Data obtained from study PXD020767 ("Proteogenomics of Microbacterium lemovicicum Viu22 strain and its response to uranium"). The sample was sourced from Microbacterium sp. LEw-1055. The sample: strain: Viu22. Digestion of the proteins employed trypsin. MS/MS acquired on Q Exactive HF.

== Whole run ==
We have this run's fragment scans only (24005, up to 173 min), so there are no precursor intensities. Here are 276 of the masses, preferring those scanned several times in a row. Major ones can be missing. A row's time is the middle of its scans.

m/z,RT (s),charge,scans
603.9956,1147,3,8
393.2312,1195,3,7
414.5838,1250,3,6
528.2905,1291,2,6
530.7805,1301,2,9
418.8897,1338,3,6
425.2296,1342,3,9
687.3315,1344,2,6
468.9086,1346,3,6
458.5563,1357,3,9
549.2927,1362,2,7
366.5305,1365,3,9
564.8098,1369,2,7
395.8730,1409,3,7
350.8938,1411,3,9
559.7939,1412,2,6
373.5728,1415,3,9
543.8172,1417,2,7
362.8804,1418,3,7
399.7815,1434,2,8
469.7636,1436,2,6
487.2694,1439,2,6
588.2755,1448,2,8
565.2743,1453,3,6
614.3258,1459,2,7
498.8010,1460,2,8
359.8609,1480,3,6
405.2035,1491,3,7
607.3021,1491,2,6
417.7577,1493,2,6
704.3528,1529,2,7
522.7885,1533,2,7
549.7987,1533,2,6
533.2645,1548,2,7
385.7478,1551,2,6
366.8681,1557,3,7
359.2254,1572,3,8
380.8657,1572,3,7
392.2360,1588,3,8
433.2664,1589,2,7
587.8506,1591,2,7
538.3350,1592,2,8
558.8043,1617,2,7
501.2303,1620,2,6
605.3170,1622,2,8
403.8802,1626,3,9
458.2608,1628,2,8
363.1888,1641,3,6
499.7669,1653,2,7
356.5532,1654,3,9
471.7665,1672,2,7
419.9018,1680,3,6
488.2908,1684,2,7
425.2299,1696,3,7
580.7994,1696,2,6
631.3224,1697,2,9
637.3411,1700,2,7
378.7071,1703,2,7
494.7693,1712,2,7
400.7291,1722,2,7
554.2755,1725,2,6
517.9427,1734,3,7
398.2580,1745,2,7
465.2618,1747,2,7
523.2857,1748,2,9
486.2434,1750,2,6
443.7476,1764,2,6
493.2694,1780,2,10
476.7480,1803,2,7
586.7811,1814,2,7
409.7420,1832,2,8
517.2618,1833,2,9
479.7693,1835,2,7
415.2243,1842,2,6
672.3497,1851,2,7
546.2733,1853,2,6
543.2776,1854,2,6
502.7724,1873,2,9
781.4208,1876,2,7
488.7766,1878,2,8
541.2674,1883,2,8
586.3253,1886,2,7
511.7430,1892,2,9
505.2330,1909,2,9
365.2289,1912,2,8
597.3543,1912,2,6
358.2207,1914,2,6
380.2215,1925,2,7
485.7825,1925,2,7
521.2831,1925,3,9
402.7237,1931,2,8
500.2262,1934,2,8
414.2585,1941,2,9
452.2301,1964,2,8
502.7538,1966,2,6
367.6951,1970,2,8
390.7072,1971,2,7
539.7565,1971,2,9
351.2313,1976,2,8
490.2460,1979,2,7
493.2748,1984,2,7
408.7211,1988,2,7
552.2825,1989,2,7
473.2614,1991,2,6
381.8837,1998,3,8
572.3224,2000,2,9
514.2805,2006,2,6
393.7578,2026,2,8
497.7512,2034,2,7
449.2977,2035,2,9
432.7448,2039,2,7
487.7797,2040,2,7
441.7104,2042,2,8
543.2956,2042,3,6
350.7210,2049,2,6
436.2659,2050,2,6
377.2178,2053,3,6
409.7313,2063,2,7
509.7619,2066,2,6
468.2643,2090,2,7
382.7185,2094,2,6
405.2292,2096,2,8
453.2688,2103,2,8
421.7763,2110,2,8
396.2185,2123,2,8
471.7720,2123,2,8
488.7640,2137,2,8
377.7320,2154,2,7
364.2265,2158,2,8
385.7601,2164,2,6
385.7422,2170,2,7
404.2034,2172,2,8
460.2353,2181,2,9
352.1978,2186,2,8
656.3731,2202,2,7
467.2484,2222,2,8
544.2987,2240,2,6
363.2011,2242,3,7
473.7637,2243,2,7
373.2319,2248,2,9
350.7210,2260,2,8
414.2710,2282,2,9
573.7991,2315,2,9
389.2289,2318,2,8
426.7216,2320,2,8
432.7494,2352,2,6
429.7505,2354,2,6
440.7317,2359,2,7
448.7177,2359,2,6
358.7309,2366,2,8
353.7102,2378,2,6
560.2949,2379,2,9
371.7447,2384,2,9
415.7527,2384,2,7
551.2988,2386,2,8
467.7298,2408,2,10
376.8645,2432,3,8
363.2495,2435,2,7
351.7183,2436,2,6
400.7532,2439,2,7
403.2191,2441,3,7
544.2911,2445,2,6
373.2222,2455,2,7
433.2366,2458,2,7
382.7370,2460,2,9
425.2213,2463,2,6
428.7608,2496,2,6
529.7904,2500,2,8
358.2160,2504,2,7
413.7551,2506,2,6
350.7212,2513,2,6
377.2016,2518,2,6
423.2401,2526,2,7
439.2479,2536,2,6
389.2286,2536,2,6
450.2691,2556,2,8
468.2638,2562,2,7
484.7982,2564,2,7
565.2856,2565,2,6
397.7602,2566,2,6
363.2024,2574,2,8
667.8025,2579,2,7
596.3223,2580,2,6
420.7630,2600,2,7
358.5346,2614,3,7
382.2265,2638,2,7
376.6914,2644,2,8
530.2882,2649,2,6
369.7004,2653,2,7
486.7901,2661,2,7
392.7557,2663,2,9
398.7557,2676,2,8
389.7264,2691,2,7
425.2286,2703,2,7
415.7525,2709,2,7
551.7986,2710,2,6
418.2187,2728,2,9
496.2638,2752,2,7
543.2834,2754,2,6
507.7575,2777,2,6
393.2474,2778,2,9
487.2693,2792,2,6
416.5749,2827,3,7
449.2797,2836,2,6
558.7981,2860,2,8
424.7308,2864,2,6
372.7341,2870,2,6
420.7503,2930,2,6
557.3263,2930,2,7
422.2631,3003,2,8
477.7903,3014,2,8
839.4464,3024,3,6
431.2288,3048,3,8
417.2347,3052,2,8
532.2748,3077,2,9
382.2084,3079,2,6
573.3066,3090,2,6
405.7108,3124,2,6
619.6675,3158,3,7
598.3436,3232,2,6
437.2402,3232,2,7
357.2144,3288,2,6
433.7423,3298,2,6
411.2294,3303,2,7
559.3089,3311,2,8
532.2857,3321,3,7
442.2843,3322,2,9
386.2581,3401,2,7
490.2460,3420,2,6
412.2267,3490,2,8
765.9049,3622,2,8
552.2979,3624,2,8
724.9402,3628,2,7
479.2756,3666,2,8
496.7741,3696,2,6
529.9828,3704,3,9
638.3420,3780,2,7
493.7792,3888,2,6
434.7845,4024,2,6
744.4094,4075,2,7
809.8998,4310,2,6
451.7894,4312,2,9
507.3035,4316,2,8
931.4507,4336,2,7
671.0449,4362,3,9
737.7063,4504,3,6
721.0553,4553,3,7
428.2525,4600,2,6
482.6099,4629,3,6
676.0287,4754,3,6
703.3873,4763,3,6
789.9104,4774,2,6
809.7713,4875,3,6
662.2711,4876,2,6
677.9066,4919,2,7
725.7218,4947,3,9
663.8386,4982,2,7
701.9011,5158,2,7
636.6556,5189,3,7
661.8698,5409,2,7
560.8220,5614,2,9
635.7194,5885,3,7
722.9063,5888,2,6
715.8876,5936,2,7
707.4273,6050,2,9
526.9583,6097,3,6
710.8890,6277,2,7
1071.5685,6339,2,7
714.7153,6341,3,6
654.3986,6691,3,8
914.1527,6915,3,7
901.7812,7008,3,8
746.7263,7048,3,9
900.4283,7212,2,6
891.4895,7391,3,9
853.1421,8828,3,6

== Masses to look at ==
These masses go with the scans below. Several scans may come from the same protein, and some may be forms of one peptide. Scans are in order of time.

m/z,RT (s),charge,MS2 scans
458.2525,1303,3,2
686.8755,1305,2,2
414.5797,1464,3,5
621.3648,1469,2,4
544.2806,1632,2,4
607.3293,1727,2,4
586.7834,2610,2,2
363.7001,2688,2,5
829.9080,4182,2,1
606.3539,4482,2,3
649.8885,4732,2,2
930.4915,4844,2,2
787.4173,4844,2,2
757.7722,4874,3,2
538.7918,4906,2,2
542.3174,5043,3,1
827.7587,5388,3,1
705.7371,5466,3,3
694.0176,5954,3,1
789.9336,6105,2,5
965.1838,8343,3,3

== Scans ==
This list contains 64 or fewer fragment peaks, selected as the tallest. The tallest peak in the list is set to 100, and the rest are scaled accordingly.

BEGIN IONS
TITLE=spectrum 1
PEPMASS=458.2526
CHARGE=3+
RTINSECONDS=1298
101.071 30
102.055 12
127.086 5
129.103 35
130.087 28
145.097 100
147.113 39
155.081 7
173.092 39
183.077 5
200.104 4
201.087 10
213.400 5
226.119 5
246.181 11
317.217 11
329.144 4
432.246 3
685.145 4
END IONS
Peak labels: y(1) +K (147.11) | y(2) +V (246.18) | y(3) +A (317.22) | y(4) +D (432.25) | b(2) +TA (173.09) | y(1)-18 (129.10) | y(1)-17 (130.09) | b(2)-18 (155.08) | a(2) (145.10) | AE-18 internal (183.08) | AQ internal (200.10) | AE internal (201.09) | EAQ internal (329.14) | imm(Q) (101.07) | imm(E) (102.06)
Ranking:
- TAEAQNKVVDAVK - 90%

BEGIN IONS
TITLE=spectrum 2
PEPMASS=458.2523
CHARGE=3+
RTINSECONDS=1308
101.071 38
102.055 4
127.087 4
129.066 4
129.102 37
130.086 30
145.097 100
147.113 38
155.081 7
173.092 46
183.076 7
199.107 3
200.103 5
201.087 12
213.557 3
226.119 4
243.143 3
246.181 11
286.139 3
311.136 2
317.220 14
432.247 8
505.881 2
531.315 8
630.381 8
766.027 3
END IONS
The same precursor as scan 1 and at about the same time. Shared peaks include scan 1's b(2), y(1), y(2), y(3) and y(4).
Peak labels: y(1) +K (147.11) | y(2) +V (246.18) | y(3) +A (317.22) | y(4) +D (432.25) | y(5) +V (531.32) | y(6) +V (630.38) | b(2) +TA (173.09) | y(1)-18 (129.10) | y(1)-17 (130.09) | b(2)-18 (155.08) | a(2) (145.10) | AE-18 internal (183.08) | AQ internal (200.10) | AE internal (201.09) | NK internal (243.14) | VDA internal (286.14) | imm(Q) (101.07) | imm(E) (102.06)
Ranking:
- TAEAQNKVVDAVK - 99%

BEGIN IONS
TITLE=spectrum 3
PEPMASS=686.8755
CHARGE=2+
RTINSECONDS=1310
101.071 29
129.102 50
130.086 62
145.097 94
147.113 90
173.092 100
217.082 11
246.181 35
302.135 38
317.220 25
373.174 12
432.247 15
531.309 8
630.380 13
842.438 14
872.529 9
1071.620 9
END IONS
Same neutral mass as scan 1, in a different charge state and at about the same time. Recurring here: that scan's b(2), y(1), y(2), y(3) and y(4).
Peak labels: y(1) +K (147.11) | y(2) +V (246.18) | y(3) +A (317.22) | y(4) +D (432.25) | y(5) +V (531.31) | y(6) +V (630.38) | y(8) +NK (872.53) | y(10) +AQ (1071.62) | b(2) +TA (173.09) | b(3) +E (302.14) | b(4) +A (373.17) | b(8) (842.44) | y(1)-18 (129.10) | y(1)-17 (130.09) | a(2) (145.10) | imm(Q) (101.07)
Ranking:
- TAEAQNKVVDAVK - 99%

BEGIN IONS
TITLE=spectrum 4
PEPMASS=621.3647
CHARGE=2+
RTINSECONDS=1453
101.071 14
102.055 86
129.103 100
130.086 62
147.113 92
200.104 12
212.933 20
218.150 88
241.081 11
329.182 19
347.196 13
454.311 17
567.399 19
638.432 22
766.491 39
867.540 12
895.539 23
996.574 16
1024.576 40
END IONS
Peak labels: y(1) +K (147.11) | y(2) +A (218.15) | y(3) +E (347.20) | b(4) (454.31) | b(5) +L (567.40) | b(6) +A (638.43) | b(7) +Q (766.49) | b(8) +E (895.54) | b(9) +E (1024.58) | y(1)-18 (129.10) | y(1)-17 (130.09) | y(3)-18 (329.18) | a(8) (867.54) | AQ internal (200.10) | imm(Q) (101.07) | imm(E) (102.06)
Ranking:
- RVVVLAQEEAK - 99%

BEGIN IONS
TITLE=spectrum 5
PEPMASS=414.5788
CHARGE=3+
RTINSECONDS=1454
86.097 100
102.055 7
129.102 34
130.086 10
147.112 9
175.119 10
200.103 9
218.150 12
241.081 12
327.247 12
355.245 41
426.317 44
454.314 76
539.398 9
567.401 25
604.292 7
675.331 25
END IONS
The same neutral mass as scan 4, in a different charge state and at about the same time. The peaks in common include scan 4's b(4), b(5), y(1) and y(2).
Peak labels: y(1) +K (147.11) | y(2) +A (218.15) | y(5) +QEE (604.29) | y(6) +A (675.33) | b(3) +RVV (355.25) | b(4) +V (454.31) | b(5) +L (567.40) | y(1)-18 (129.10) | y(1)-17 (130.09) | a(3) (327.25) | a(4) (426.32) | AQ internal (200.10) | imm(L/I) (86.10) | imm(E) (102.06)
Ranking:
- RVVVLAQEEAK - 99%

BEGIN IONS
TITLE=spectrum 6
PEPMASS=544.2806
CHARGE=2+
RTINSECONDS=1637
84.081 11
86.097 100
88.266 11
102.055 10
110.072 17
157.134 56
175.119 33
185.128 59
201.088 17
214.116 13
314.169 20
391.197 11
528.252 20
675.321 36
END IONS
Peak labels: y(1) +R (175.12) | y(3) +SE (391.20) | y(4) +H (528.25) | y(5) +F (675.32) | b(2) +LA (185.13) | b(3) +E (314.17) | a(2) (157.13) | AE internal (201.09) | imm(L/I) (86.10) | imm(E) (102.06) | imm(H) (110.07)
Ranking:
- LAEVFHSER - 99%

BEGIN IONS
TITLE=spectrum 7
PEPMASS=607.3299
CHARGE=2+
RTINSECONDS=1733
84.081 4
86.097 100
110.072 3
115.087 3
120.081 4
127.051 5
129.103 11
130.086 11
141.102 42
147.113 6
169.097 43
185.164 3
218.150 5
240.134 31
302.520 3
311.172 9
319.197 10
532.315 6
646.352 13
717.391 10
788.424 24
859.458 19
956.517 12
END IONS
Peak labels: y(1) +K (147.11) | y(2) +A (218.15) | y(3) +T (319.20) | y(7) (646.35) | y(8) +A (717.39) | y(9) +A (788.42) | y(10) +A (859.46) | y(11) +P (956.52) | y(1)-18 (129.10) | y(1)-17 (130.09) | b(2)-18 (127.05) | b(3)-18 (240.13) | PA-28 internal (141.10) | PA internal (169.10) | PAAA internal (311.17) | imm(K-17) (84.08) | imm(L/I) (86.10)
Ranking:
- GSLPAAANGGVTAK - 99%

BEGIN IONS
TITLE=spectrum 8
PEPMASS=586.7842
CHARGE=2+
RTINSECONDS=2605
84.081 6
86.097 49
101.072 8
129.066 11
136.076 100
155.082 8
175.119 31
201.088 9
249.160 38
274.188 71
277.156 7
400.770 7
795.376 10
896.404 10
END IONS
Peak labels: y(1) +R (175.12) | y(2) +V (274.19) | y(8) (896.40) | b(2) +LY (277.16) | a(2) (249.16) | GA-28 internal (101.07) | GA internal (129.07) | imm(L/I) (86.10) | imm(Y) (136.08)
Ranking:
- LYTGADYDVR - 90%

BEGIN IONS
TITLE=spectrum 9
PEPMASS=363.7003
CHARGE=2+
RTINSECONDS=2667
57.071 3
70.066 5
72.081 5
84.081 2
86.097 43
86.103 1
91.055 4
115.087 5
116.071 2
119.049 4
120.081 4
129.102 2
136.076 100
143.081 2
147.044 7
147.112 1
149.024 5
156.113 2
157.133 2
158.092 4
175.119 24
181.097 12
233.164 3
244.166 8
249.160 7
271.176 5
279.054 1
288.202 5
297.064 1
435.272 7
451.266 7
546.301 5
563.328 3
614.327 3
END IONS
Peak labels: nothing assigned
Ranking: no confident match

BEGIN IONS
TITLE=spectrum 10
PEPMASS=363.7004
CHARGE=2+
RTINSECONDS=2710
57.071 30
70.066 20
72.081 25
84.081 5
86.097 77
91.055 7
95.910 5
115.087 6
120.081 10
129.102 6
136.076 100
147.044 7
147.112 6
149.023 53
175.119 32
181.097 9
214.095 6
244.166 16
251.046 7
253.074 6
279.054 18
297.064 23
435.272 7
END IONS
Peak labels: nothing assigned
Ranking: unassigned

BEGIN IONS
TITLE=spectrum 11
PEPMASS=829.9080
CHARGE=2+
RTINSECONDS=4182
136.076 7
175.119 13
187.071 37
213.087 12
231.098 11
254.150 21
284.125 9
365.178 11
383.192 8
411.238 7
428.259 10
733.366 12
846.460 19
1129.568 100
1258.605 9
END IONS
Peak labels: y(1) +R (175.12) | y(4) +PGV (428.26) | y(7) +SSM (733.37) | y(8) +I (846.46) | y(11) +PAD (1129.57) | y(12) +E (1258.61) | b(2) +EG (187.07) | y(4)-17 (411.24) | b(4)-18 (383.19) | TE-18 internal (213.09) | TE internal (231.10) | PGV internal (254.15) | PAD internal (284.13)
Ranking:
- EGITEPADISSMPGVR - 90%

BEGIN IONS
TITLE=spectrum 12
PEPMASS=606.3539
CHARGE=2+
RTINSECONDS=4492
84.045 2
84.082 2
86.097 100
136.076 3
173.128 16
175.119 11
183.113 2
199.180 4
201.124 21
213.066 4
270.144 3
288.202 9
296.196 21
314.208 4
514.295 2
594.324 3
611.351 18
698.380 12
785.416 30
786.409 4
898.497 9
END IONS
Peak labels: y(1) +R (175.12) | y(2) +L (288.20) | y(4) +PE (514.30) | y(5) +P (611.35) | y(6) +S (698.38) | y(7) +S (785.42) | y(8) +L (898.50) | b(2) +LS (201.12) | b(3) +I (314.21) | y(5)-17 (594.32) | b(2)-18 (183.11) | b(3)-18 (296.20) | a(2) (173.13) | imm(E-18) (84.05) | imm(L/I) (86.10)
Ranking:
- LSILSSPPELR - 99%

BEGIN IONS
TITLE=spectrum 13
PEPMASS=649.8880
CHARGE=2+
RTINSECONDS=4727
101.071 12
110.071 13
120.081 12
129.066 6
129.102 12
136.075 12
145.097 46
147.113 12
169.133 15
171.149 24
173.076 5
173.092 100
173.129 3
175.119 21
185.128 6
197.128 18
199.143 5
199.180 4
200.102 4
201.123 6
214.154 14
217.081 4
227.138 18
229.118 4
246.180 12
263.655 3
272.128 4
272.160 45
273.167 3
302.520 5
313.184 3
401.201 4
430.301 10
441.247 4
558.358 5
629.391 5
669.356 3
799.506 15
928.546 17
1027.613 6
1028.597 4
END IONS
Peak labels: y(1) +K (147.11) | y(2) +V (246.18) | y(4) +AI (430.30) | y(5) +Q (558.36) | y(6) +A (629.39) | y(8) +GL (799.51) | y(9) +E (928.55) | y(10) +V (1027.61) | b(2) +TA (173.09) | b(3) +V (272.16) | y(1)-18 (129.10) | a(2) (145.10) | VV-28 internal (171.15) | LA internal (185.13) | VV internal (199.14) | AQ internal (200.10) | VE-28 internal (201.12) | VE internal (229.12) | LAQ internal (313.18) | imm(Q) (101.07)
Ranking:
- TAVVEGLAQAIVK - 99%

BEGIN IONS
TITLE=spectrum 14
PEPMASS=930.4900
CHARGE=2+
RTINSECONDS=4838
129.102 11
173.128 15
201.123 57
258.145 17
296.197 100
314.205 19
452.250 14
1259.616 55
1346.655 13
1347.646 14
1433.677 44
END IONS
Relative to scan 12, the neutral mass is about 648.27 Da heavier. Shared peaks include that scan's b(2) and b(3). Shifted by that mass: that scan's y(5) to 1259.62 (y(10) here), y(6) to 1346.66 (y(11) here), y(7) to 1433.68 (y(12) here).
Peak labels: y(10) (1259.62) | y(11) +S (1346.66) | y(12) +S (1433.68) | b(2) +LS (201.12) | b(3) +I (314.21) | y(1)-18 (129.10) | y(2)-18 (258.15) | b(3)-18 (296.20) | a(2) (173.13)
Ranking:
- LSILSSPPELREFDEK - 90%

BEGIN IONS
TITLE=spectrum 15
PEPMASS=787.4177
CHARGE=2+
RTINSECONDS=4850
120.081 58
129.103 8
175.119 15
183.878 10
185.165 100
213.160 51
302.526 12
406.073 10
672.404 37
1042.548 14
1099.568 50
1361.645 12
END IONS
Peak labels: y(1) +R (175.12) | y(6) (672.40) | y(10) (1042.55) | y(11) +G (1099.57) | y(13) +FD (1361.65) | b(2) +IV (213.16) | a(2) (185.17) | imm(F) (120.08)
Ranking:
- IVFDGPSADGVEVLR - 90%

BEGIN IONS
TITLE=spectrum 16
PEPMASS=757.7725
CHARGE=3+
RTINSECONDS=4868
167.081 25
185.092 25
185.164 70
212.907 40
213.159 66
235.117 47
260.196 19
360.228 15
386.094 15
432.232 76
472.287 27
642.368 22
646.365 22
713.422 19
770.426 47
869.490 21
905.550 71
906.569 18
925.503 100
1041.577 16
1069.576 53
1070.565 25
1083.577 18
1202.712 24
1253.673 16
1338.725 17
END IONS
Peak labels: y(2) +LK (260.20) | y(8) (905.55) | y(11) +PSL (1202.71) | b(3) +RFQ (432.23) | b(5) +PI (642.37) | b(6) +Q (770.43) | b(7) +V (869.49) | b(9) +AE (1069.58) | a(9) (1041.58) | PHAINI internal (646.37)
Ranking:
- RFQPIQVAEPSLPHAINILK - 90%
Probable second peptide in the scan: LVFAGTPDAAVPSLR, 2+, precursor 757.42. Ions: b(2) (213.16) | b(3) (360.23) | y(4) (472.29) | y(7) (713.42) | y(9) (925.50) | y(11) (1083.58)

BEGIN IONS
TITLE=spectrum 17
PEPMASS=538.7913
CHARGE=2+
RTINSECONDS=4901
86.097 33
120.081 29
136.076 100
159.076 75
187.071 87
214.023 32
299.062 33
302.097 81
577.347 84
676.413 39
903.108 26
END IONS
Peak labels: y(5) (577.35) | y(6) +V (676.41) | b(2) +DA (187.07) | b(3) +D (302.10) | a(2) (159.08) | imm(L/I) (86.10) | imm(F) (120.08)
Ranking:
- DADVVLAFAR - 90%

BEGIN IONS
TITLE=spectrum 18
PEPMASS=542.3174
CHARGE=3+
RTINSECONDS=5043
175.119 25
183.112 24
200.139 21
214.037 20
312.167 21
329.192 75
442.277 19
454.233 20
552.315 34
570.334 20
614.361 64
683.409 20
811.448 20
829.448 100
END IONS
Peak labels: y(1) +R (175.12) | y(3) +GP (329.19) | y(4) +L (442.28) | y(6) +AT (614.36) | y(9) +GSA (829.45) | b(7) (683.41) | y(3)-17 (312.17) | y(9)-18 (811.45) | b(5)-17 (454.23) | b(6)-18 (552.32) | a(2) (200.14)
Ranking:
- QVSGVVLLGSAATLGPR - 90%

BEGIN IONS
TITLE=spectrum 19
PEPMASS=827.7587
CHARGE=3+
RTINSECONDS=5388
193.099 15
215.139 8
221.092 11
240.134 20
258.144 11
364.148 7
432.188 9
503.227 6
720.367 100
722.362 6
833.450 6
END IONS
Peak labels: y(7) (720.37) | y(8) +L (833.45) | b(3) +GSI (258.14) | b(3)-18 (240.13) | GY-28 internal (193.10) | GY internal (221.09) | YEA internal (364.15) | PGYN internal (432.19) | PGYNA internal (503.23)
Ranking:
- GSIINVSSTAGLQGYEALPGYNAAK - 60%

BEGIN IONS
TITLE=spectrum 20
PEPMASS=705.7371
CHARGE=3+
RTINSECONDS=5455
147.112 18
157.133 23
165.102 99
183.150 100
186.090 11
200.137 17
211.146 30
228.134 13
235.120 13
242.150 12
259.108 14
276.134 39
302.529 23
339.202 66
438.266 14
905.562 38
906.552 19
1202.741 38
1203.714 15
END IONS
Peak labels: y(1) +K (147.11) | y(8) (905.56) | y(11) +PSL (1202.74) | b(2) +FQ (276.13) | b(2)-17 (259.11) | QPI internal (339.20)
Ranking:
- FQPIQVAEPSLPHAINILK - 60%

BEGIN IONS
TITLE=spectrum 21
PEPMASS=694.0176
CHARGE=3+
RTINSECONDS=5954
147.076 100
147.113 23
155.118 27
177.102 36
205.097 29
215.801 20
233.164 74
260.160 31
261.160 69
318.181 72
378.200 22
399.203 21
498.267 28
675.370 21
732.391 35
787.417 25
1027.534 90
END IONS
Peak labels: y(1) +K (147.11) | y(6) (675.37) | y(7) +G (732.39) | b(2) +LF (261.16) | b(3) +G (318.18) | b(8) (787.42) | a(2) (233.16) | FG-28 internal (177.10) | FG internal (205.10) | PPGF internal (399.20)
Ranking:
- LFGAPPGFVGFEEGGQLTEK - 90%

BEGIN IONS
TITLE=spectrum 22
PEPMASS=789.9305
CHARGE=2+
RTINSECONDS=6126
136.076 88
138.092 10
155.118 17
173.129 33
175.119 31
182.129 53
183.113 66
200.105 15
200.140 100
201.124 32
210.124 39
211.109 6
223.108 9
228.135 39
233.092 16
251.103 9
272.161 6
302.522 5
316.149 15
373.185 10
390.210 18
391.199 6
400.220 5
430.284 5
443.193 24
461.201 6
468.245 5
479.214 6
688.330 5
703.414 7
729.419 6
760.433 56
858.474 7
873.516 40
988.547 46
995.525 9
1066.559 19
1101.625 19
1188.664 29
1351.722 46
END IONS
Peak labels: y(1) +R (175.12) | y(4) +AGS (390.21) | y(7) +SLI (703.41) | y(8) +G (760.43) | y(9) +L (873.52) | y(10) +D (988.55) | y(11) +L (1101.63) | y(12) +S (1188.66) | y(13) +Y (1351.72) | b(2) +QV (228.14) | b(3) +Y (391.20) | b(2)-18 (210.12) | b(2)-17 (211.11) | b(3)-18 (373.19) | b(4)-17 (461.20) | b(6)-18 (688.33) | a(2) (200.14) | YS-28 internal (223.11) | YS-18 internal (233.09) | YS internal (251.10) | SLD internal (316.15) | YSLD internal (479.21) | imm(Y) (136.08)
Ranking:
- QVYSLDLGSLIAGSR - 99%
Probable second peptide in the scan: SIAQIAHEIADLAAR, 2+, precursor 789.93. Ions: b(2) (201.12) | b(3) (272.16) | b(4) (400.22) | y(8) (858.47) | y(9) (995.53)

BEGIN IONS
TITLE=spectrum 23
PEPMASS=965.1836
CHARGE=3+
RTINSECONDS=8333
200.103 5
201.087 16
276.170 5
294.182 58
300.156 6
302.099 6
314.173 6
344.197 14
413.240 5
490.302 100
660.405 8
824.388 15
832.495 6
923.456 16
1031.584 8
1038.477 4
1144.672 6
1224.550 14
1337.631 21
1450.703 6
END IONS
Peak labels: y(2) +FK (294.18) | y(4) +PV (490.30) | y(6) +GI (660.41) | y(8) +AT (832.50) | y(10) +AQ (1031.58) | y(11) +L (1144.67) | b(9) (824.39) | b(10) +V (923.46) | b(11) +D (1038.48) | b(13) +EG (1224.55) | b(14) +L (1337.63) | b(15) +I (1450.70) | y(2)-18 (276.17) | AQ internal (200.10) | AE internal (201.09) | EGL internal (300.16) | DEG internal (302.10) | VVD internal (314.17) | PVF internal (344.20) | EGLI internal (413.24)
Ranking:
- SGDVASHAVVDEGLIAEVLAQATGIPVFK - 90%

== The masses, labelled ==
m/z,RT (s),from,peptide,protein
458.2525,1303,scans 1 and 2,TAEAQNKVVDAVK,-
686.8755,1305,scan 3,TAEAQNKVVDAVK,-
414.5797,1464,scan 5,RVVVLAQEEAK,NDP-hexose 4-ketoreductase (A0A147EZZ6)
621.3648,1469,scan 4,RVVVLAQEEAK,NDP-hexose 4-ketoreductase (A0A147EZZ6)
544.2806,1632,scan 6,LAEVFHSER,-
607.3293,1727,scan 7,GSLPAAANGGVTAK,-
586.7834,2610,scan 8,LYTGADYDVR,-
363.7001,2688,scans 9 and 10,unknown,-
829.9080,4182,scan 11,EGITEPADISSMPGVR,-
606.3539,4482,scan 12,LSILSSPPELR,NDP-hexose 4-ketoreductase (A0A147EZZ6)
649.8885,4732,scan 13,TAVVEGLAQAIVK,NDP-hexose 4-ketoreductase (A0A147EZZ6)
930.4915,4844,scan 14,LSILSSPPELREFDEK,NDP-hexose 4-ketoreductase (A0A147EZZ6)
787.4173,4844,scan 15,IVFDGPSADGVEVLR,-
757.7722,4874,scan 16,RFQPIQVAEPSLPHAINILK,NDP-hexose 4-ketoreductase (A0A147EZZ6)
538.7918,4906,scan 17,DADVVLAFAR,-
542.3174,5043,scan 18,QVSGVVLLGSAATLGPR,-
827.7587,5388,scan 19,GSIINVSSTAGLQGYEALPGYNAAK (uncertain),-
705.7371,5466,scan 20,FQPIQVAEPSLPHAINILK (uncertain),"NDP-hexose 4-ketoreductase (A0A147EZZ6), if the peptide is right"
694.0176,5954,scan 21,LFGAPPGFVGFEEGGQLTEK,NDP-hexose 4-ketoreductase (A0A147EZZ6)
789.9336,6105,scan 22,QVYSLDLGSLIAGSR,NDP-hexose 4-ketoreductase (A0A147EZZ6)
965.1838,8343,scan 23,SGDVASHAVVDEGLIAEVLAQATGIPVFK,NDP-hexose 4-ketoreductase (A0A147EZZ6)

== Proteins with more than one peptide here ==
- Scans 4, 5, 12, 13, 14, 16, 21, 22 and 23: 8 peptides of NDP-hexose 4-ketoreductase (NS220_05390, A0A147EZZ6, Microbacterium testaceum). These scans cover residues 11-21, 224-236, 247-261, 342-361, 413-428, 471-499 and 595-614 of its 841 residues. Scan 20 may belong here too.